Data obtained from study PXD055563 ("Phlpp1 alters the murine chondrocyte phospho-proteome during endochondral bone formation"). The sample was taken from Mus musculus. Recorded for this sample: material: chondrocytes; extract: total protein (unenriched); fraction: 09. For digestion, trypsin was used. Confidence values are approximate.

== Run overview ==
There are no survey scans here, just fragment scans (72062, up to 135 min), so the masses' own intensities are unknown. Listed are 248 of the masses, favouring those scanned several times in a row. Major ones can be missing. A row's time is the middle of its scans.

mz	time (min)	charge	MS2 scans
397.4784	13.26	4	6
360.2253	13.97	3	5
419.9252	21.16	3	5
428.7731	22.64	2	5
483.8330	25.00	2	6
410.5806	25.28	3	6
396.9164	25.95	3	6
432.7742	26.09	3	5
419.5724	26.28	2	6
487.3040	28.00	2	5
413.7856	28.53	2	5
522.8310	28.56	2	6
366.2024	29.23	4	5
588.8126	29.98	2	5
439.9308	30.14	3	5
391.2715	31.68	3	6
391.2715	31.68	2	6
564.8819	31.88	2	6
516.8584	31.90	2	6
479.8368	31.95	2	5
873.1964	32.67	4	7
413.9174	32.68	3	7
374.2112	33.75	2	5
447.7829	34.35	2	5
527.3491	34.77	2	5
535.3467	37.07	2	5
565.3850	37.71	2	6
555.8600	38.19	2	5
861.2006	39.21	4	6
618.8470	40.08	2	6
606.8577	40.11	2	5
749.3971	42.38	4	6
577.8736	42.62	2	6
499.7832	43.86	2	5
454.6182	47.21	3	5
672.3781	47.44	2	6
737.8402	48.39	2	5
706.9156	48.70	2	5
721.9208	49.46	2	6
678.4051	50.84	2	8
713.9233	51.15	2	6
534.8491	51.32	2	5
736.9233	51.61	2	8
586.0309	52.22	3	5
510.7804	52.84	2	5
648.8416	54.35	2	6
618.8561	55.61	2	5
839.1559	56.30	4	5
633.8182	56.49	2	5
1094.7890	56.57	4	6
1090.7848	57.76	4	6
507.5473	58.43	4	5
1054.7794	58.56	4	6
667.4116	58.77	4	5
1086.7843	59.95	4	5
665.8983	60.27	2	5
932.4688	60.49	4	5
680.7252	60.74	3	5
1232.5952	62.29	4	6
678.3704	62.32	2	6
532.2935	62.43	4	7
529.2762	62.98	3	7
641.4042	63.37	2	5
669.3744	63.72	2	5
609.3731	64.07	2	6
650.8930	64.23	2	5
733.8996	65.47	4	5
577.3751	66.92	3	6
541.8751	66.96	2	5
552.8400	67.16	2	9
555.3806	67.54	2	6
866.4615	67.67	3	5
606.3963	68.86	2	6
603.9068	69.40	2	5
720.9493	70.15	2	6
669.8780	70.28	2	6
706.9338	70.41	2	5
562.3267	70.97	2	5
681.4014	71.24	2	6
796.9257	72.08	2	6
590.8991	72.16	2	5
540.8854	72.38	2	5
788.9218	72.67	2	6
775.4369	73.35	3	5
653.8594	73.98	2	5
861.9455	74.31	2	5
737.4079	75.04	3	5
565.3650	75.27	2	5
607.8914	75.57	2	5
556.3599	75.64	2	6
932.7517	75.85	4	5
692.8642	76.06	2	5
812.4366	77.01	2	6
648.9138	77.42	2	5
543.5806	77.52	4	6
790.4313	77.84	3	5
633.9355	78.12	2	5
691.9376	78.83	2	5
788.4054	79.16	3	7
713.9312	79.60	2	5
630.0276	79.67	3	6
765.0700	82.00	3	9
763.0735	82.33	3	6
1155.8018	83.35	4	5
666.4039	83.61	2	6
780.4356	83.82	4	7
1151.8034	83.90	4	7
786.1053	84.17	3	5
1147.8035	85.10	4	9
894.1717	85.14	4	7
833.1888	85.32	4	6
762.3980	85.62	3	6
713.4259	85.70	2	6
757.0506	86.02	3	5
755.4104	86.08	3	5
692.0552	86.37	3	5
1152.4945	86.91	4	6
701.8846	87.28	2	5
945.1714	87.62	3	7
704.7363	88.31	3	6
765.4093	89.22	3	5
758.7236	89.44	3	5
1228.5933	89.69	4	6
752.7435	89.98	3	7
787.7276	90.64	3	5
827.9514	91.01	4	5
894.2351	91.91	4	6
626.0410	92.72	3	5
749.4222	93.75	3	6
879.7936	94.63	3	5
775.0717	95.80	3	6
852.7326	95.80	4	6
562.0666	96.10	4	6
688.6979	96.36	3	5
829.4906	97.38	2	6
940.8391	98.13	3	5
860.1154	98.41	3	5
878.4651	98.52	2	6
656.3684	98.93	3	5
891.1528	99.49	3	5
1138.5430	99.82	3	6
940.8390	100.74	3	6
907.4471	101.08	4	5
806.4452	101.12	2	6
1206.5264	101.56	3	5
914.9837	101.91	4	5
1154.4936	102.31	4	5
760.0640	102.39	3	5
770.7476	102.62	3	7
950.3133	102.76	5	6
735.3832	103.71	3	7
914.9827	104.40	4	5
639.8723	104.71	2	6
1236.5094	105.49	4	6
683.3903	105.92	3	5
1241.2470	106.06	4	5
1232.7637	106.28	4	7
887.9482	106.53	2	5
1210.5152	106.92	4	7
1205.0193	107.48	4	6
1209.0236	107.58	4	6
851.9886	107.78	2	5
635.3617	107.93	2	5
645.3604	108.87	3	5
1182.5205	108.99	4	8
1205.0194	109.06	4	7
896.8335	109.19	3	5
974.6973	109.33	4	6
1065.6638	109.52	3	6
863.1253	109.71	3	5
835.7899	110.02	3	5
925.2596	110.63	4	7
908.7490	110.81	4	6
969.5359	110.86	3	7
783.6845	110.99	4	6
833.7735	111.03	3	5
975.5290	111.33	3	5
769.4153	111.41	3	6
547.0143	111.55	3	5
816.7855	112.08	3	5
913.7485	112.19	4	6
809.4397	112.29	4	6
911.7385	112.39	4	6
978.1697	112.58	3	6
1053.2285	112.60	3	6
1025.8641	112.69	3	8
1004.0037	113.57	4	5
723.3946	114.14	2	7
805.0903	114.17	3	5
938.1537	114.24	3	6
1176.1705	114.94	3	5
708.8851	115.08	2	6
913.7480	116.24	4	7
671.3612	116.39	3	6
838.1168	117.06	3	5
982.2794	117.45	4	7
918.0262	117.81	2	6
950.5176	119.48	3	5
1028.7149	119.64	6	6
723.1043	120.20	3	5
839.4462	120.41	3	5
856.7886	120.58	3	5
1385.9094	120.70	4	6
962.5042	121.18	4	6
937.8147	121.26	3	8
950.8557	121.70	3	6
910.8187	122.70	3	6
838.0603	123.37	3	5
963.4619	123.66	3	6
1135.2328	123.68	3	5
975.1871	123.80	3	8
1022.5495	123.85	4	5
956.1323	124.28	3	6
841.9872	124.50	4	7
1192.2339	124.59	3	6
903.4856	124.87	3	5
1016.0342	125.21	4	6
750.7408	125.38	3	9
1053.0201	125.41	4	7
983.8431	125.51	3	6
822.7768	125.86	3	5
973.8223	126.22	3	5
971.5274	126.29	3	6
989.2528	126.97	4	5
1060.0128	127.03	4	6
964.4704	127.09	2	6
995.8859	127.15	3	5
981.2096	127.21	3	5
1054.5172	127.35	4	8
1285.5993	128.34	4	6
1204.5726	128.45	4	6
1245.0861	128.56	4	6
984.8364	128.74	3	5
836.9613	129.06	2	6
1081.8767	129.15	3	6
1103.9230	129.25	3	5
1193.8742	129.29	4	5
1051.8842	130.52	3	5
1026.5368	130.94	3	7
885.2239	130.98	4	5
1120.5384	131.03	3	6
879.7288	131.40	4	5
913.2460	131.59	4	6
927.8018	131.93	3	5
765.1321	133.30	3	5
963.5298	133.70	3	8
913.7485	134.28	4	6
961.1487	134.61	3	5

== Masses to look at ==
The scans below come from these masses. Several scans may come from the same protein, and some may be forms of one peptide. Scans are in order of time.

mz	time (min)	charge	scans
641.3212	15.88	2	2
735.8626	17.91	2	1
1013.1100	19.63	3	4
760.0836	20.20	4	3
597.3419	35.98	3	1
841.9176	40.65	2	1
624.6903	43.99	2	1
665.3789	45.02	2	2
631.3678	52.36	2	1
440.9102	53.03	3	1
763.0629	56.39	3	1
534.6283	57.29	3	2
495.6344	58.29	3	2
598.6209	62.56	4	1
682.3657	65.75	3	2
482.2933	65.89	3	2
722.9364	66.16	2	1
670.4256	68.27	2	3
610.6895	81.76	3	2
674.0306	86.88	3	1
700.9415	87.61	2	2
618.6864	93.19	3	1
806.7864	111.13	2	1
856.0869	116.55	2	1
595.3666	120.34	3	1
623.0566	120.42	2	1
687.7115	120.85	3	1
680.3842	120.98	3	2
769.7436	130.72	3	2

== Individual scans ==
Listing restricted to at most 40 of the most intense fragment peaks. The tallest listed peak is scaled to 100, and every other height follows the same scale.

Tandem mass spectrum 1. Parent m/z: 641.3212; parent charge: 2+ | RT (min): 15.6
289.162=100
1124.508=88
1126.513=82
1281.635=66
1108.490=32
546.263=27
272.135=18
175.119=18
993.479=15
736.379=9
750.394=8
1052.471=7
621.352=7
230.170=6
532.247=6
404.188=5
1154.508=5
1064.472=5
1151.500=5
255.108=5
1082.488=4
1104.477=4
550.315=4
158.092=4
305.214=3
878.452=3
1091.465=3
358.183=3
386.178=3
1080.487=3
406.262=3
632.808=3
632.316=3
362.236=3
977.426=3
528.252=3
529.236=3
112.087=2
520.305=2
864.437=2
Peak labels:
- 175.119: y1 +R
- 289.162: y2 +N
- 404.188: y3 +D
- 532.247: y4 +Q
- 362.236: b1 +(tmtpro)-G
- 550.315: b3 +TS
- 621.352: b4 +A
- 750.394: b5 +E
- 878.452: b6 +Q
- 993.479: b7 +D
- 158.092: y1-NH3
- 272.135: y2-NH3
- 386.178: y3-H2O
- 632.316: p-H2O^2+
- 632.808: p-NH3^2+
- 1281.635: p
- 112.087: R-NH3 immonium
- 305.214: intact tag
Leading candidate: (tmtpro)-GTSAEQDNR
Assignment confidence: 99%

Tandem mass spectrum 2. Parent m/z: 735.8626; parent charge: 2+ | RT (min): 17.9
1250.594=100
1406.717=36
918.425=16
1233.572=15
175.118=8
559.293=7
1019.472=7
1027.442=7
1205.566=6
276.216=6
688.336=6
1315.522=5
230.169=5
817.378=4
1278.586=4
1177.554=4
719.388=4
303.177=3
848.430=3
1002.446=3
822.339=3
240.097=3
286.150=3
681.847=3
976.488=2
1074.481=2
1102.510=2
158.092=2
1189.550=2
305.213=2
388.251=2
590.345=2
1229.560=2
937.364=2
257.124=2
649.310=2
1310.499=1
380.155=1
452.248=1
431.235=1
Peak labels:
- 175.118: y1 +R
- 303.177: y2 +Q
- 431.235: y3 +Q
- 559.293: y4 +Q
- 688.336: y5 +E
- 817.378: y6 +E
- 918.425: y7 +T
- 1019.472: y8 +T
- 452.248: b1 +(tmtpro)-M(ox)
- 158.092: y1-NH3
- 286.150: y2-NH3
- 1002.446: y8-NH3
- 590.345: b3-CH4SO
- 719.388: b4-CH4SO
- 848.430: b5-CH4SO
- 976.488: b6-CH4SO
- 1278.586: b8-H2O
- 305.213: intact tag
Leading candidate: (tmtpro)-M(ox)TTEEQQQR
Assignment confidence: 99%

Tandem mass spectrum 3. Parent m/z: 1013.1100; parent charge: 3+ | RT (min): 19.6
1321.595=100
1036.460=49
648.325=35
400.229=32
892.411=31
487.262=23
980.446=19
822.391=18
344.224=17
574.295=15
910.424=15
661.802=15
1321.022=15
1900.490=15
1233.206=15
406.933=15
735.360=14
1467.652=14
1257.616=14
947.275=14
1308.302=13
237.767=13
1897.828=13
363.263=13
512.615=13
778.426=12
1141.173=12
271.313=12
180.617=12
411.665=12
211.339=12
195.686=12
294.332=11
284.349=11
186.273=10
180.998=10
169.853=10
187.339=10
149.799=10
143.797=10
Peak labels:
- 400.229: y4
- 487.262: y5 +S
- 574.295: y6 +S
- 892.411: y10
- 1036.460: y12 +GS
- 1321.595: y15 +PST
- 1897.828: y23
- 648.325: b5
- 735.360: b6 +S
- 822.391: b7 +S
Leading candidate: (tmtpro)-GGGGN(deam)SSSSGSGSGSGSGSPSTGSSGSSSSPGAR
Assignment confidence: 85%
Not ruled out: other (15%)

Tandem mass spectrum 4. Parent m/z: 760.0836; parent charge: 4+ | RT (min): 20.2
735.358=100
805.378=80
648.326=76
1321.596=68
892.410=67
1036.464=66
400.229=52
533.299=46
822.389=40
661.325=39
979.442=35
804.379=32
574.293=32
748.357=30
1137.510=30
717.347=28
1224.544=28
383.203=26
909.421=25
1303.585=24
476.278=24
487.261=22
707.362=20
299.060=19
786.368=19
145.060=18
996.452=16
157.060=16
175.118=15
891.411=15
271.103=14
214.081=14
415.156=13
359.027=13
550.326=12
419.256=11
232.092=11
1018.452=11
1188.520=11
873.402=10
Same neutral mass as scan 3, in a different charge state. Shared peaks include scan 3's b6, b7, y4, y5, y6, y10, y12 and y15.
Peak labels:
- 175.118: y1 +R
- 400.229: y4 +PGA
- 487.261: y5 +S
- 574.293: y6 +S
- 661.325: y7 +S
- 748.357: y8 +S
- 805.378: y9 +G
- 892.410: y10 +S
- 979.442: y11 +S
- 1036.464: y12 +G
- 1137.510: y13 +T
- 1224.544: y14 +S
- 1321.596: y15 +P
- 419.256: b2 +(tmtpro)-GG
- 476.278: b3 +G
- 533.299: b4 +G
- 648.326: b5 +N(deam)
- 735.358: b6 +S
- 822.389: b7 +S
- 909.421: b8 +S
- 996.452: b9 +S
- 383.203: y4-NH3
- 1018.452: y12-H2O
- 1303.585: y15-H2O
- 717.347: b6-H2O
- 804.379: b7-H2O
- 891.411: b8-H2O
- 707.362: a6
- 145.060: int. SG
- 214.081: int. SSG-H2O
- 232.092: int. SSG
Leading candidate: (tmtpro)-GGGGN(deam)SSSSGSGSGSGSGSPSTGSSGSSSSPGAR
Assignment confidence: 99%

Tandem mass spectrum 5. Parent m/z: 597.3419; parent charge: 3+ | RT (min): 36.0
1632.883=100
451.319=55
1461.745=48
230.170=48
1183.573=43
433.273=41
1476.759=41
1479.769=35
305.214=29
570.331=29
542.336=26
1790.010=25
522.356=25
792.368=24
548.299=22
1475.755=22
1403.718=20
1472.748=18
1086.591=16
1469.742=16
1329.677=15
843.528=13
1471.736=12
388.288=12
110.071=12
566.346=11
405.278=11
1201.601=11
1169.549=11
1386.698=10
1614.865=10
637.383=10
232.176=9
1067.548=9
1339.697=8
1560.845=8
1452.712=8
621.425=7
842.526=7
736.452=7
Peak labels:
- 451.319: y1 +K(tmtpro)
- 566.346: y2 +D
- 433.273: b1 +(tmtpro)-Q
- 548.299: b2 +D
- 792.368: b4 +ED
- 1339.697: b6 +K(tmtpro)D
- 405.278: a1
- 1790.010: p
- 305.214: intact tag
Leading candidate: (tmtpro)-QDEDK(tmtpro)DK(tmtpro)
Assignment confidence: 99%
Apparently also in the isolation window: (tmtpro)-GAHPSGGADDVAK(tmtpro) (3+, m/z 597.33): y2 522.356, b3 570.331, y3 621.425, y4 736.452, b10 1169.549

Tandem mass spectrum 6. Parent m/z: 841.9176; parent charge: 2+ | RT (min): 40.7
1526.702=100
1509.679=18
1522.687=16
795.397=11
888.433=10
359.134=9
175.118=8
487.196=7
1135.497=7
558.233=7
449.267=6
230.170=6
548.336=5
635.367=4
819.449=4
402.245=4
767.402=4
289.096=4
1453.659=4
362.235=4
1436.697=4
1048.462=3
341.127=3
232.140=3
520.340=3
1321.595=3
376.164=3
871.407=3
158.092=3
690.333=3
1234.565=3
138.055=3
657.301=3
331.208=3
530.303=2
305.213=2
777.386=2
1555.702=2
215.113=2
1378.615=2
Peak labels:
- 175.118: y1 +R
- 232.140: y2 +G
- 331.208: y3 +V
- 402.245: y4 +A
- 530.303: y5 +Q
- 690.333: y6 +C(cam)
- 888.433: y8 +PT
- 1048.462: y9 +C(cam)
- 1135.497: y10 +S
- 1234.565: y11 +V
- 1321.595: y12 +S
- 362.235: b1 +(tmtpro)-G
- 449.267: b2 +S
- 548.336: b3 +V
- 635.367: b4 +S
- 795.397: b5 +C(cam)
- 158.092: y1-NH3
- 215.113: y2-NH3
- 871.407: y8-NH3
- 777.386: b5-H2O
- 520.340: a3
- 767.402: a5
- 487.196: int. PTC(cam)Q
- 558.233: int. PTC(cam)QA
- 657.301: int. PTC(cam)QAV
- 305.213: intact tag
Leading candidate: (tmtpro)-GSVSC(cam)PTC(cam)QAVGR
Assignment confidence: 99%

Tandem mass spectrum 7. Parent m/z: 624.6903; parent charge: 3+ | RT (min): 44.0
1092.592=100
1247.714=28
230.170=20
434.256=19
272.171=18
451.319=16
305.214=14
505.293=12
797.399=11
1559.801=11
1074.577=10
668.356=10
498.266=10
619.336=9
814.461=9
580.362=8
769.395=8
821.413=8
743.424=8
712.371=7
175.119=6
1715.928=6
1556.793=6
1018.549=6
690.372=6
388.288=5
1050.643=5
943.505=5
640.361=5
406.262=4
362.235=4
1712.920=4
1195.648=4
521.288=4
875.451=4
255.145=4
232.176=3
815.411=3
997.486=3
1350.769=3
Peak labels:
- 175.119: y1 +R
- 272.171: y2 +P
- 498.266: y4 +PE
- 821.413: y7 +PPE
- 1350.769: y9 +PK(tmtpro)
- 521.288: b2 +(tmtpro)-SE
- 1050.643: b4 +PK(tmtpro)
- 255.145: y2-NH3
- 305.214: intact tag
Leading candidate: (tmtpro)-SEPK(tmtpro)PPEPEPR at M+1
Assignment confidence: 85%
Not ruled out: other (15%)

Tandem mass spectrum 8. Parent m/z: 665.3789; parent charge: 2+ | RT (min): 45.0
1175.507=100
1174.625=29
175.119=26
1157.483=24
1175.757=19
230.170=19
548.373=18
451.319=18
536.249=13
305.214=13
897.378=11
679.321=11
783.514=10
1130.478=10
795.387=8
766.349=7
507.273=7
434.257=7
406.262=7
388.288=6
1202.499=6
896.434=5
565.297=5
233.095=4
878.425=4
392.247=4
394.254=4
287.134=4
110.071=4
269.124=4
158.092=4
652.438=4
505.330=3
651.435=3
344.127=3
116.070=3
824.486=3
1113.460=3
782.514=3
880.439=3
Peak labels:
- 451.319: y1 +K(tmtpro)
- 651.435: y3 +SI
- 392.247: b1 +(tmtpro)-S
- 507.273: b2 +D
- 679.321: b4 +GD
- 766.349: b5 +S
- 305.214: intact tag
Leading candidate: (tmtpro)-SDGDSIK(tmtpro)
Assignment confidence: 90%
Apparently also in the isolation window: (tmtpro)-EMTETMER (2+, m/z 665.82): y1 175.119, y4 536.249, b2 565.297, b4 795.387, b5 896.434, y7 897.378

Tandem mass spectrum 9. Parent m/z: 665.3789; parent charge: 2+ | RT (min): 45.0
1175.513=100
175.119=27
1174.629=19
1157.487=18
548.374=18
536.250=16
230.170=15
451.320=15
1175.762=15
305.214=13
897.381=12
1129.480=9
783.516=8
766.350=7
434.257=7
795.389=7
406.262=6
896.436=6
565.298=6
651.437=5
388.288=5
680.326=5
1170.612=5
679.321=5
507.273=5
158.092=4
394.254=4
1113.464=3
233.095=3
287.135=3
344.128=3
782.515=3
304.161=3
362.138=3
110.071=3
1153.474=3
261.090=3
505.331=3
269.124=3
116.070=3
Same precursor as scan 8 and at about the same time. Shared peaks include scan 8's b2, b4, b5, y1 and y3.
Peak labels:
- 451.320: y1 +K(tmtpro)
- 651.437: y3 +SI
- 507.273: b2 +(tmtpro)-SD
- 679.321: b4 +GD
- 766.350: b5 +S
- 305.214: intact tag
Leading candidate: (tmtpro)-SDGDSIK(tmtpro)
Assignment confidence: 90%
Apparently also in the isolation window: (tmtpro)-EMTETMER (2+, m/z 665.82): y1 175.119, y2 304.161, y4 536.250, b2 565.298, b4 795.389, b5 896.436, y7 897.381

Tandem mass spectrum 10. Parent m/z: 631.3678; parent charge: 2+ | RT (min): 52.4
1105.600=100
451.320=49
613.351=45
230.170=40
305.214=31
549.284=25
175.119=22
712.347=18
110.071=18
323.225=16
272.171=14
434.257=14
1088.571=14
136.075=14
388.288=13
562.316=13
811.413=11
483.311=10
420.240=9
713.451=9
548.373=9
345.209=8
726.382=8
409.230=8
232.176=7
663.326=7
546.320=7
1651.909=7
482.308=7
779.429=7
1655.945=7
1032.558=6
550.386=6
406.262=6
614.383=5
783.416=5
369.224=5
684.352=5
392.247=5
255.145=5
Peak labels: -
Leading candidate: not identified

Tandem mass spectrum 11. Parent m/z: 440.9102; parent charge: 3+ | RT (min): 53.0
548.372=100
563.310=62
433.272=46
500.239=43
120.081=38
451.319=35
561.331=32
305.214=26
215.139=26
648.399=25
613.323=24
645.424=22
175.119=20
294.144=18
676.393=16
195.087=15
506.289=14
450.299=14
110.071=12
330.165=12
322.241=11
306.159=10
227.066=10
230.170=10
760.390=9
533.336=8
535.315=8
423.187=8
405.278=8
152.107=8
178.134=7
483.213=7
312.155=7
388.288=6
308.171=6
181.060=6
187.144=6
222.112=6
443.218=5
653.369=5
Peak labels:
- 175.119: y1 +R
- 306.159: y2 +M
- 443.218: y3 +H
- 222.112: y3^2+
- 500.239: y4 +G
- 613.323: y5 +L
- 760.390: y6 +F
- 433.272: b1 +(tmtpro)-Q
- 561.331: b2 +Q
- 483.213: y4-NH3
- 405.278: a1
- 533.336: a2
- 308.171: int. LGH
- 110.071: H immonium
- 120.081: F immonium
- 305.214: intact tag
Leading candidate: (tmtpro)-QQFLGHMR
Assignment confidence: 99%

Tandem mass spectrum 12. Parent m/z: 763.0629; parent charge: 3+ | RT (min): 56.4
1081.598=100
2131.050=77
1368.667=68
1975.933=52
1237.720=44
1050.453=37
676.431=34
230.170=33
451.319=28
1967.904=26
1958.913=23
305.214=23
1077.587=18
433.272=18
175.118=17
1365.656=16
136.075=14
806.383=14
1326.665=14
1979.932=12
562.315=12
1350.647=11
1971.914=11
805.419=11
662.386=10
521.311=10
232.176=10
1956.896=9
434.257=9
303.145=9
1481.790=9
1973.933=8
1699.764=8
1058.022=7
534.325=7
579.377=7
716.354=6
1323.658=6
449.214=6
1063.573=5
Peak labels:
- 451.319: y1 +K(tmtpro)
- 579.377: y2 +Q
- 676.431: y3 +P
- 1237.720: y7
- 1481.790: y9 +ED
- 433.272: b1 +(tmtpro)-Q
- 562.315: b2 +E
- 806.383: b4 +ED
- 1050.453: b6 +ED
- 534.325: a2
- 449.214: int. YRE
- 136.075: Y immonium
- 305.214: intact tag
Leading candidate: (tmtpro)-QEEDEDYRELPQK(tmtpro)
Assignment confidence: 99%

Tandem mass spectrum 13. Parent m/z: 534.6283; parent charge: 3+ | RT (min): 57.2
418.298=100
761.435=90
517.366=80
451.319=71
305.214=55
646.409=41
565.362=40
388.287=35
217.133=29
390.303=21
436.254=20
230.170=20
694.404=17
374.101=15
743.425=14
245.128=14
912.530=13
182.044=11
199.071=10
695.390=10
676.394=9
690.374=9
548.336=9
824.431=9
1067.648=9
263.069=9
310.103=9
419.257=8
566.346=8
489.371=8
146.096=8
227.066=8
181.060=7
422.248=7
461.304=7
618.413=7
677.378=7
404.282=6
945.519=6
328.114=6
Peak labels:
- 451.319: y1 +K(tmtpro)
- 565.362: y2 +N
- 694.404: y3 +E
- 418.298: b1 +(tmtpro)-L
- 517.366: b2 +V
- 646.409: b3 +E
- 761.435: b4 +D
- 548.336: y2-NH3
- 676.394: y3-H2O
- 677.378: y3-NH3
- 743.425: b4-H2O
- 390.303: a1
- 489.371: a2
- 618.413: a3
- 263.069: int. DM(ox)
- 305.214: intact tag
Leading candidate: (tmtpro)-LVEDM(ox)ENK(tmtpro)
Assignment confidence: 99%

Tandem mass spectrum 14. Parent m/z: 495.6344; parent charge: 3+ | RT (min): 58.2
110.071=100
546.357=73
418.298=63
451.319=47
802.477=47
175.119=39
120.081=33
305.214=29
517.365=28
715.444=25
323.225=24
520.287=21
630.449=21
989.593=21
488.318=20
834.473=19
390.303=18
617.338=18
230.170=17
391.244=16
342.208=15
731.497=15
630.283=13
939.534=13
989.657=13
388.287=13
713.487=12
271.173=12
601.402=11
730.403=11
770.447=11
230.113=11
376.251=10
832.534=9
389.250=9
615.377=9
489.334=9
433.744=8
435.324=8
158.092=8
Peak labels:
- 175.119: y1 +R
- 389.250: y3 +TL
- 488.318: y4 +V
- 601.402: y5 +I
- 715.444: y6 +N
- 802.477: y7 +S
- 939.534: y8 +H
- 418.298: b1 +(tmtpro)-I
- 546.357: b2 +Q
- 342.208: b3^2+ +H
- 770.447: b4 +S
- 158.092: y1-NH3
- 271.173: y2-NH3
- 433.744: b5-H2O^2+
- 390.303: a1
- 110.071: H immonium
- 305.214: intact tag
Leading candidate: (tmtpro)-IQHSNIVTLR
Assignment confidence: 99%

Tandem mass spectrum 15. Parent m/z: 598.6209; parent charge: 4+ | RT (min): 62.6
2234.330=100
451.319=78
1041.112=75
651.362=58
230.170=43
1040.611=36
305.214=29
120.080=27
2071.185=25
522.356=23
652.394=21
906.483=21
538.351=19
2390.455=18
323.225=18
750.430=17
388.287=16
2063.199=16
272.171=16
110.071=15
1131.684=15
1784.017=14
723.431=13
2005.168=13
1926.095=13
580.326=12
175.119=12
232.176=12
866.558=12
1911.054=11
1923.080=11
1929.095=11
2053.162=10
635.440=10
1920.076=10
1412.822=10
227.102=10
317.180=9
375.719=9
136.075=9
Peak labels:
- 451.319: y1 +K(tmtpro)
- 1412.822: y7
- 866.558: b2 +(tmtpro)-K(tmtpro)E
- 305.214: intact tag
Leading candidate: (tmtpro)-K(tmtpro)ELGLEK(tmtpro)DDK(tmtpro)
Assignment confidence: 90%

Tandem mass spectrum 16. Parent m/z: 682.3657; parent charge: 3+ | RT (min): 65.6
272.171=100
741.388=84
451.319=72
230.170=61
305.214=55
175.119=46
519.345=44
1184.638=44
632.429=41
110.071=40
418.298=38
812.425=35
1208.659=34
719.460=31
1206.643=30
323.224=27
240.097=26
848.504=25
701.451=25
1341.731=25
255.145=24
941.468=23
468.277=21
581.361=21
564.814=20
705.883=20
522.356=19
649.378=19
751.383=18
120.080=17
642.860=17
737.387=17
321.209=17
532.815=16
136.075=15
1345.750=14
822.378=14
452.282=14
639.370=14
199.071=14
Peak labels:
- 175.119: y1 +R
- 272.171: y2 +P
- 741.388: y7
- 812.425: y8 +A
- 941.468: y9 +E
- 418.298: b1 +(tmtpro)-L
- 519.345: b2 +T
- 632.429: b3 +L
- 719.460: b4 +S
- 848.504: b5 +E
- 255.145: y2-NH3
- 701.451: b4-H2O
- 305.214: intact tag
Leading candidate: (tmtpro)-LTLSEQQEAPATAEPR
Assignment confidence: 99%

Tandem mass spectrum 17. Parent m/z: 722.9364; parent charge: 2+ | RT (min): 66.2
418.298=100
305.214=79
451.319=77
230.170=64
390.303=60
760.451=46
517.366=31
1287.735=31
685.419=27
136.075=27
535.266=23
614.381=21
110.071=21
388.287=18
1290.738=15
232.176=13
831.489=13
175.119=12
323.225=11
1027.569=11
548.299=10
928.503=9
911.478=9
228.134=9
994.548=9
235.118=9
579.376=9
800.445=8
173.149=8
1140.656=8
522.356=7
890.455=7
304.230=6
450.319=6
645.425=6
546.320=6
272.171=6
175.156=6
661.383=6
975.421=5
Peak labels:
- 451.319: y1 +K(tmtpro)
- 614.381: y2 +Y
- 685.419: y3 +A
- 800.445: y4 +D
- 928.503: y5 +Q
- 1027.569: y6 +V
- 418.298: b1 +(tmtpro)-I
- 517.366: b2 +V
- 645.425: b3 +Q
- 760.451: b4 +D
- 831.489: b5 +A
- 994.548: b6 +Y
- 911.478: y5-NH3
- 390.303: a1
- 228.134: int. VQ
- 136.075: Y immonium
- 305.214: intact tag
Leading candidate: (tmtpro)-IVQDAYK(tmtpro)
Assignment confidence: 99%

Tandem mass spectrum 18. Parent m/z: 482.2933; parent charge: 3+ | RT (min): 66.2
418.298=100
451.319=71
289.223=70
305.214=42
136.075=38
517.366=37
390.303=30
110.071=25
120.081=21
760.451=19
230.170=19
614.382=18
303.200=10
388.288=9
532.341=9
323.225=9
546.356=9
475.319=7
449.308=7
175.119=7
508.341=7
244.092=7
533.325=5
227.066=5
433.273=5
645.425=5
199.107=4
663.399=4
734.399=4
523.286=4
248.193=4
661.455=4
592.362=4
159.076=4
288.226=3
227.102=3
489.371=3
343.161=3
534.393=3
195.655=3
Same neutral mass as scan 17, at another charge and at about the same time. Shared peaks include that scan's b1, b2, b3, b4, y1 and y2.
Peak labels:
- 451.319: y1 +K(tmtpro)
- 614.382: y2 +Y
- 418.298: b1 +(tmtpro)-I
- 517.366: b2 +V
- 645.425: b3 +Q
- 760.451: b4 +D
- 390.303: a1
- 489.371: a2
- 244.092: int. QD
- 343.161: int. VQD
- 136.075: Y immonium
- 305.214: intact tag
Leading candidate: (tmtpro)-IVQDAYK(tmtpro)
Assignment confidence: 99%

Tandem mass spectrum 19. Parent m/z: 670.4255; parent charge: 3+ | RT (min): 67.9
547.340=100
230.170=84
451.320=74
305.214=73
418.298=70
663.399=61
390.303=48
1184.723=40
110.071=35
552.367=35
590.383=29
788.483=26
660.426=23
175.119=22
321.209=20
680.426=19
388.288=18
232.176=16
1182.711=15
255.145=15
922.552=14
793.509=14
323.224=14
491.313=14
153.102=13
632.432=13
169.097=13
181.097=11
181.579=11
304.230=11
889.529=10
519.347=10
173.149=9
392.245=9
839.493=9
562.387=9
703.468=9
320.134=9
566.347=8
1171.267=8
Peak labels: -
Leading candidate: no peptide assigned

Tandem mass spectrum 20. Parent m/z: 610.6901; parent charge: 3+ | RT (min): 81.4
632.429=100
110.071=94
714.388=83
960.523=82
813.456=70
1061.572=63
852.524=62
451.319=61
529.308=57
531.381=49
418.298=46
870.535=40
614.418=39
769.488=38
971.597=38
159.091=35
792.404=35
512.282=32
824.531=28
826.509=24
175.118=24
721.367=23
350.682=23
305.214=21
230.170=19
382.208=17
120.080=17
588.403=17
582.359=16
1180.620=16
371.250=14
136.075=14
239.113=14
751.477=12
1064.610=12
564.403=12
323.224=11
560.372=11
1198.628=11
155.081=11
Peak labels:
- 175.118: y1 +R
- 529.308: y5
- 714.388: y7 +GQ
- 813.456: y8 +V
- 960.523: y9 +F
- 1061.572: y10 +T
- 1198.628: y11 +H
- 418.298: b1 +(tmtpro)-L
- 531.381: b2 +L
- 632.429: b3 +T
- 769.488: b4 +H
- 870.535: b5 +T
- 512.282: y5-NH3
- 1180.620: y11-H2O
- 614.418: b3-H2O
- 751.477: b4-H2O
- 852.524: b5-H2O
- 155.081: int. PG
- 239.113: int. TH
- 382.208: int. VGQP
- 110.071: H immonium
- 120.080: F immonium
- 305.214: intact tag
Leading candidate: (tmtpro)-LLTHTFVGQPGLSR
Assignment confidence: 99%

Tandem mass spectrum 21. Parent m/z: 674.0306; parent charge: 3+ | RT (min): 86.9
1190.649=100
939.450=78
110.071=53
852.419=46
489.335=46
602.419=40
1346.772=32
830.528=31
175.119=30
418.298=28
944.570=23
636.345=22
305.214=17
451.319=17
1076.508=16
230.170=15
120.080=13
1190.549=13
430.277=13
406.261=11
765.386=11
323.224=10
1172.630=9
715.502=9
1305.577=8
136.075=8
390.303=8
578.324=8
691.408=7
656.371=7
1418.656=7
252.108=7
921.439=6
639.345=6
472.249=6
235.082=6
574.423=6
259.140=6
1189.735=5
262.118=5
Peak labels:
- 175.119: y1 +R
- 636.345: y5
- 765.386: y6 +E
- 852.419: y7 +S
- 939.450: y8 +S
- 1076.508: y9 +H
- 1190.549: y10 +N
- 1305.577: y11 +D
- 1418.656: y12 +L
- 418.298: b1 +(tmtpro)-L
- 489.335: b2 +A
- 602.419: b3 +L
- 715.502: b4 +L
- 830.528: b5 +D
- 944.570: b6 +N
- 259.140: y2-NH3
- 472.249: y4-NH3
- 921.439: y8-H2O
- 390.303: a1
- 574.423: a3
- 252.108: int. NH
- 262.118: int. FN
- 110.071: H immonium
- 120.080: F immonium
- 305.214: intact tag
Leading candidate: (tmtpro)-LALLDNHSSEFNVTR
Assignment confidence: 99%

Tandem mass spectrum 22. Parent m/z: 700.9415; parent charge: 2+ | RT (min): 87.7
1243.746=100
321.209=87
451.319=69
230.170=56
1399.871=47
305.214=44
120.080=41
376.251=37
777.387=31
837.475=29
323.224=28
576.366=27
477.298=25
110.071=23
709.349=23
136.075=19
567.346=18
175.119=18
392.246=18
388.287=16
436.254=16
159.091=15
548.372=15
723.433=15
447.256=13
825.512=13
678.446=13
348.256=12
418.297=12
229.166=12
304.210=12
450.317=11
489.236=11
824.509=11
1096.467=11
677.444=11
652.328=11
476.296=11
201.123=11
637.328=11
Peak labels:
- 451.319: y1 +K(tmtpro)
- 678.446: y3 +NL
- 825.512: y4 +F
- 376.251: b1 +(tmtpro)-A
- 477.298: b2 +T
- 576.366: b3 +V
- 723.433: b4 +F
- 837.475: b5 +N
- 348.256: a1
- 548.372: a3
- 120.080: F immonium
- 305.214: intact tag
Leading candidate: (tmtpro)-ATVFNLK(tmtpro)
Assignment confidence: 99%

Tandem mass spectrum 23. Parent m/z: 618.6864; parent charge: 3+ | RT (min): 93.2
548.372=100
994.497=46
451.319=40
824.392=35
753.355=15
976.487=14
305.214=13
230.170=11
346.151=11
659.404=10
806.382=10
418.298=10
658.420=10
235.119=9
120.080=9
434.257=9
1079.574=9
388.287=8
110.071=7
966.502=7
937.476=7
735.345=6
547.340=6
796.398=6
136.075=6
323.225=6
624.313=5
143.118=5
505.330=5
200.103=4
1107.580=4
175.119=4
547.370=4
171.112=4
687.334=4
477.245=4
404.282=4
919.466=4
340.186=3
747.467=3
Peak labels:
- 451.319: y1 +K(tmtpro)
- 548.372: y2 +P
- 747.467: y4 +AQ
- 235.119: b2 +HP
- 477.245: b4 +EL
- 624.313: b5 +F
- 753.355: b6 +E
- 824.392: b7 +A
- 937.476: b8 +L
- 994.497: b9 +G
- 1107.580: b10 +I
- 658.420: y3-H2O
- 659.404: y3-NH3
- 346.151: b3-H2O
- 735.345: b6-H2O
- 806.382: b7-H2O
- 919.466: b8-H2O
- 976.487: b9-H2O
- 796.398: a7
- 966.502: a9
- 143.118: int. LG-CO
- 171.112: int. LG
- 200.103: int. AQ
- 340.186: int. PEL
- 687.334: int. PELFEA
- 110.071: H immonium
- 120.080: F immonium
- 305.214: intact tag
Leading candidate: HPELFEALGIAQPK(tmtpro)
Assignment confidence: 99%

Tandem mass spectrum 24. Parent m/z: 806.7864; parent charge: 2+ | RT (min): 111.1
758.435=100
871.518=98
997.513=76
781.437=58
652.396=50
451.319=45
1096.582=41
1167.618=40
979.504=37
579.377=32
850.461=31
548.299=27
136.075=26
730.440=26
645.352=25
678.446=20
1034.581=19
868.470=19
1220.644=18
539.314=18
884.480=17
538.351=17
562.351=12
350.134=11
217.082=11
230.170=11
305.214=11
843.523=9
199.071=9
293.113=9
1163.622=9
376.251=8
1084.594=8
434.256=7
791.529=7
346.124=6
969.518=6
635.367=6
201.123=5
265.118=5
Peak labels: -
Leading candidate: unidentified

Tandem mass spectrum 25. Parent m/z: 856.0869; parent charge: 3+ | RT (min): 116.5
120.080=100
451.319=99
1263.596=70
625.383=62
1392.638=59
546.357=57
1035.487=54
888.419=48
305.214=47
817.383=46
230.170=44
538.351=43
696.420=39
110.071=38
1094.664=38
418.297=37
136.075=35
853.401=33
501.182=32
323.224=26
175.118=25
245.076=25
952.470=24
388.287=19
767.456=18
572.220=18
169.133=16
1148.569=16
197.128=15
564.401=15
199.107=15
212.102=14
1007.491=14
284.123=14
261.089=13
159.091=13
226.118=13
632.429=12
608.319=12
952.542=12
Peak labels:
- 451.319: y1 +K(tmtpro)
- 538.351: y2 +S
- 625.383: y3 +S
- 696.420: y4 +A
- 767.456: y5 +A
- 817.383: b7
- 888.419: b8 +A
- 1035.487: b9 +F
- 1148.569: b10 +L
- 1263.596: b11 +D
- 1392.638: b12 +E
- 120.080: b2-NH3^2+
- 1007.491: a9
- 245.076: int. DE
- 261.089: int. ME
- 284.123: int. GPE
- 136.075: Y immonium
- 305.214: intact tag
Leading candidate: VRGPEYDAFLDEFMEAASSK(tmtpro)
Assignment confidence: 99%

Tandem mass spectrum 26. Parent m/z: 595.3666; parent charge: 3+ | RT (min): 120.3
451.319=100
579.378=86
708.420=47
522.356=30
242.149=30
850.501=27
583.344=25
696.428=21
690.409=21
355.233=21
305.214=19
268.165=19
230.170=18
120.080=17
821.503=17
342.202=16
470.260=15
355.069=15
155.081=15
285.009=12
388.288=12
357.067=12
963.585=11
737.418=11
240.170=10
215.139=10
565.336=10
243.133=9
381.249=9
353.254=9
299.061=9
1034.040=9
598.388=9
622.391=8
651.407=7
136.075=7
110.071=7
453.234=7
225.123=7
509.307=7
Peak labels:
- 451.319: y1 +K(tmtpro)
- 522.356: y2 +A
- 579.378: y3 +G
- 708.420: y4 +E
- 821.503: y5 +I
- 242.149: b2 +IQ
- 355.233: b3 +L
- 583.344: b5 +LD
- 696.428: b6 +L
- 850.501: b8 +PG
- 963.585: b9 +I
- 690.409: y4-H2O
- 225.123: b2-NH3
- 565.336: b5-H2O
- 155.081: int. PG
- 215.139: int. IE-CO
- 243.133: int. IE
- 268.165: int. LPG
- 342.202: int. LLD
- 381.249: int. LPGI
- 470.260: int. QLLD
- 305.214: intact tag
Leading candidate: IQLLDLPGIIEGAK(tmtpro)
Assignment confidence: 98%

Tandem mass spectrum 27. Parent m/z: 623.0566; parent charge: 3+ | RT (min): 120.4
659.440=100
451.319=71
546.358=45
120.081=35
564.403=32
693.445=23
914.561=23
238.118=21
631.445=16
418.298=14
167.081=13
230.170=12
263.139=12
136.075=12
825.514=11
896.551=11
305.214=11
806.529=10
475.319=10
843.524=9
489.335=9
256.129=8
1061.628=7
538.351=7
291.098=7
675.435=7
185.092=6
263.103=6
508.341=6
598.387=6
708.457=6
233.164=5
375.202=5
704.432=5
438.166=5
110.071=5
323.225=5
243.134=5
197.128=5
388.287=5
Peak labels:
- 451.319: y1 +K(tmtpro)
- 564.403: y2 +L
- 693.445: y3 +E
- 806.529: y4 +L
- 418.298: b1 +(tmtpro)-I
- 489.335: b2 +A
- 546.358: b3 +G
- 659.440: b4 +I
- 843.524: b6 +PS
- 914.561: b7 +A
- 1061.628: b8 +F
- 675.435: y3-H2O
- 825.514: b6-H2O
- 896.551: b7-H2O
- 631.445: a4
- 167.081: int. PS-H2O
- 185.092: int. PS
- 238.118: int. PSA-H2O
- 243.134: int. LE
- 256.129: int. PSA
- 120.081: F immonium
- 305.214: intact tag
Leading candidate: (tmtpro)-IAGIPSAFLELK(tmtpro)
Assignment confidence: 99%

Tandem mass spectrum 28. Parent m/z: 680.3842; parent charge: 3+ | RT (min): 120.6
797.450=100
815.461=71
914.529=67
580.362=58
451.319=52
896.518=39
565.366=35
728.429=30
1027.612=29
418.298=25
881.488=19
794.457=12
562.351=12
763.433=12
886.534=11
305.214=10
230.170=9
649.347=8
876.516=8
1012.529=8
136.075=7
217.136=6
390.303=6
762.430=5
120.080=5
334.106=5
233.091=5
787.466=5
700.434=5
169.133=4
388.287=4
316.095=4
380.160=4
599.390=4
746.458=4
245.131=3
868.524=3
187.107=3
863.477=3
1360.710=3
Peak labels:
- 451.319: y1 +K(tmtpro)
- 580.362: y2 +E
- 794.457: y4 +DV
- 881.488: y5 +S
- 1012.529: y6 +M
- 418.298: b1 +(tmtpro)-L
- 565.366: b2 +F
- 728.429: b3 +Y
- 815.461: b4 +S
- 914.529: b5 +V
- 1027.612: b6 +L
- 1360.710: b9 +MSD
- 562.351: y2-H2O
- 863.477: y5-H2O
- 797.450: b4-H2O
- 896.518: b5-H2O
- 390.303: a1
- 700.434: a3
- 787.466: a4
- 886.534: a5
- 187.107: int. SV
- 217.136: int. LM-CO
- 245.131: int. LM
- 316.095: int. MSD-H2O
- 334.106: int. MSD
- 120.080: F immonium
- 136.075: Y immonium
- 305.214: intact tag
Leading candidate: (tmtpro)-LFYSVLMSDVEK(tmtpro)
Assignment confidence: 99%

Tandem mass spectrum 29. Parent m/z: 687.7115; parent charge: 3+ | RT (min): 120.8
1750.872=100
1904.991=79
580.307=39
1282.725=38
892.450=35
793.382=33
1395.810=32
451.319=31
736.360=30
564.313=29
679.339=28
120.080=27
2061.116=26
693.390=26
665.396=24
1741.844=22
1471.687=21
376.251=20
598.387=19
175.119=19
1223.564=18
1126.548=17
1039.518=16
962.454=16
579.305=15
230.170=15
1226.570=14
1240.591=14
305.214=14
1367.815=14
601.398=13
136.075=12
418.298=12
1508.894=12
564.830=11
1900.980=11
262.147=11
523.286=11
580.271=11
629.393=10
Peak labels: -
Leading candidate: none found

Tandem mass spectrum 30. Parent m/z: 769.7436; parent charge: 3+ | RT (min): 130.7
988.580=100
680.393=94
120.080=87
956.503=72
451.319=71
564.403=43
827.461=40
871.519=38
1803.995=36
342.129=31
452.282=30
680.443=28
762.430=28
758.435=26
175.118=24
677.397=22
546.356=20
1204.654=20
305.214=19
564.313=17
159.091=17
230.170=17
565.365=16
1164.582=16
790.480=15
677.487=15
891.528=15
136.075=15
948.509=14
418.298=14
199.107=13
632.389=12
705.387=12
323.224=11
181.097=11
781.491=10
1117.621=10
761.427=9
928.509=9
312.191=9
Peak labels:
- 175.118: y1 +R
- 564.313: y4 +LFE
- 677.397: y5 +I
- 790.480: y6 +I
- 891.528: y7 +T
- 988.580: y8 +P
- 1117.621: y9 +E
- 1204.654: y10 +S
- 452.282: b1 +(tmtpro)-F
- 565.365: b2 +I
- 680.393: b3 +D
- 827.461: b4 +F
- 956.503: b5 +E
- 928.509: a5
- 181.097: int. PT-H2O
- 199.107: int. PT
- 312.191: int. PTI
- 120.080: F immonium
- 305.214: intact tag
Leading candidate: (tmtpro)-FIDFEFSEPTIILFER
Assignment confidence: 99%

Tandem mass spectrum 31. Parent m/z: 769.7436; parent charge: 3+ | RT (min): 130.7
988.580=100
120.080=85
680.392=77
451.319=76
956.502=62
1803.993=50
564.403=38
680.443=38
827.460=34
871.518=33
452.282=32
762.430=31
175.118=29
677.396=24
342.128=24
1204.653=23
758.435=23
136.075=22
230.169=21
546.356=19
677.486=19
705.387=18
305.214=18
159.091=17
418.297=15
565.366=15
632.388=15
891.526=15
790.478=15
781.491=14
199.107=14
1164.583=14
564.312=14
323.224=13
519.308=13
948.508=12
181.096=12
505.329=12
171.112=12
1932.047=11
Same precursor as scan 30 and at about the same time. The peaks in common include scan 30's b5, y1, y4, y5, y6, y7, y8 and y10.
Peak labels:
- 175.118: y1 +R
- 564.312: y4 +LFE
- 677.396: y5 +I
- 790.478: y6 +I
- 891.526: y7 +T
- 988.580: y8 +P
- 1204.653: y10 +SE
- 452.282: b1 +(tmtpro)-F
- 565.366: b2 +I
- 680.392: b3 +D
- 827.460: b4 +F
- 956.502: b5 +E
- 171.112: int. PT-CO
- 181.096: int. PT-H2O
- 199.107: int. PT
- 120.080: F immonium
- 305.214: intact tag
Leading candidate: (tmtpro)-FIDFEFSEPTIILFER
Assignment confidence: 99%

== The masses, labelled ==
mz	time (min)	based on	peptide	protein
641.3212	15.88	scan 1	(tmtpro)-GTSAEQDNR	Srrm1
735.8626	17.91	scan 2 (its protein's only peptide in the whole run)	(tmtpro)-M(ox)TTEEQQQR	Irf2bp1 (rests on one peptide)
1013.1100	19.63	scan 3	(tmtpro)-GGGGN(deam)SSSSGSGSGSGSGSPSTGSSGSSSSPGAR	Asph
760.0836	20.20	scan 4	(tmtpro)-GGGGN(deam)SSSSGSGSGSGSGSPSTGSSGSSSSPGAR	Asph
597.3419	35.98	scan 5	(tmtpro)-QDEDK(tmtpro)DK(tmtpro)	Srrm1 (or a close relative)
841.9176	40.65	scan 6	(tmtpro)-GSVSC(cam)PTC(cam)QAVGR	Znf512
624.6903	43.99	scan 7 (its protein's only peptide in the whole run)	(tmtpro)-SEPK(tmtpro)PPEPEPR at M+1	Syde1 (rests on one peptide)
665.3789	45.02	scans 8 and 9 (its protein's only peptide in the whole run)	(tmtpro)-SDGDSIK(tmtpro)	Cpsf2 (rests on one peptide)
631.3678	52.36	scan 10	unknown	-
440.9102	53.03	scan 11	(tmtpro)-QQFLGHMR	Asph
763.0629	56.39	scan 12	(tmtpro)-QEEDEDYRELPQK(tmtpro)	Znf512
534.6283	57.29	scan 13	(tmtpro)-LVEDM(ox)ENK(tmtpro)	Capzb
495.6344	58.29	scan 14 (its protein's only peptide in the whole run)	(tmtpro)-IQHSNIVTLR	Pan3 (rests on one peptide)
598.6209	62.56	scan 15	(tmtpro)-K(tmtpro)ELGLEK(tmtpro)DDK(tmtpro)	Lonp1
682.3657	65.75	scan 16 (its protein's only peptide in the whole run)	(tmtpro)-LTLSEQQEAPATAEPR	Syde1 (rests on one peptide)
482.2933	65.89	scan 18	(tmtpro)-IVQDAYK(tmtpro)	Me1
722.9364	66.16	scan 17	(tmtpro)-IVQDAYK(tmtpro)	Me1
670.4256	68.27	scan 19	unknown	-
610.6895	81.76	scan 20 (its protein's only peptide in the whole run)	(tmtpro)-LLTHTFVGQPGLSR	Map4k5 (rests on one peptide)
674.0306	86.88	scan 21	(tmtpro)-LALLDNHSSEFNVTR	Lonp1
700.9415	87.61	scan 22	(tmtpro)-ATVFNLK(tmtpro)	Eif2a
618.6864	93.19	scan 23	HPELFEALGIAQPK(tmtpro)	Psmc5
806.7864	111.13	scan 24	unknown	-
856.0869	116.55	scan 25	VRGPEYDAFLDEFMEAASSK(tmtpro)	Me1
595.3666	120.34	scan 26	IQLLDLPGIIEGAK(tmtpro)	Drg1
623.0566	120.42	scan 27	(tmtpro)-IAGIPSAFLELK(tmtpro)	Srrm1
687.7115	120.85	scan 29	unknown	-
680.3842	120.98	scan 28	(tmtpro)-LFYSVLMSDVEK(tmtpro)	Me1
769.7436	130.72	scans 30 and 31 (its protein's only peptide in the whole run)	(tmtpro)-FIDFEFSEPTIILFER	Crybg1 (rests on one peptide)

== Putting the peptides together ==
- Scans 1, 5 and 27: 3 peptides of Serine/arginine repetitive matrix protein 1 (Srrm1, Q52KI8). These scans cover residues 8-16, 116-127 and 147-153 of its 946 residues. 1 of the peptides could also come from a close relative.
- Scans 3, 4 and 11: 2 peptides of Aspartyl/asparaginyl beta-hydroxylase (Asph, Q8BSY0). These scans cover residues 9-42 and 413-420 of its 741 residues.
- Scans 6 and 12: 2 peptides of Zinc finger protein 512 (Znf512, Q69Z99). These scans cover residues 110-122 and 170-182 of its 562 residues.
- Scans 7 and 16: 2 peptides of Rho GTPase-activating protein SYDE1 (Syde1, Q9DBZ9). These scans cover residues 36-46 and 379-394 of its 737 residues.
- Scans 15 and 21: 2 peptides of Lon protease homolog, mitochondrial (Lonp1, Q8CGK3). These scans cover residues 394-403 and 434-448 of its 949 residues.
- Scans 17, 18, 25 and 28: 3 peptides of NADP-dependent malic enzyme (Me1, P06801). These scans cover residues 85-96, 216-235 and 517-523 of its 572 residues.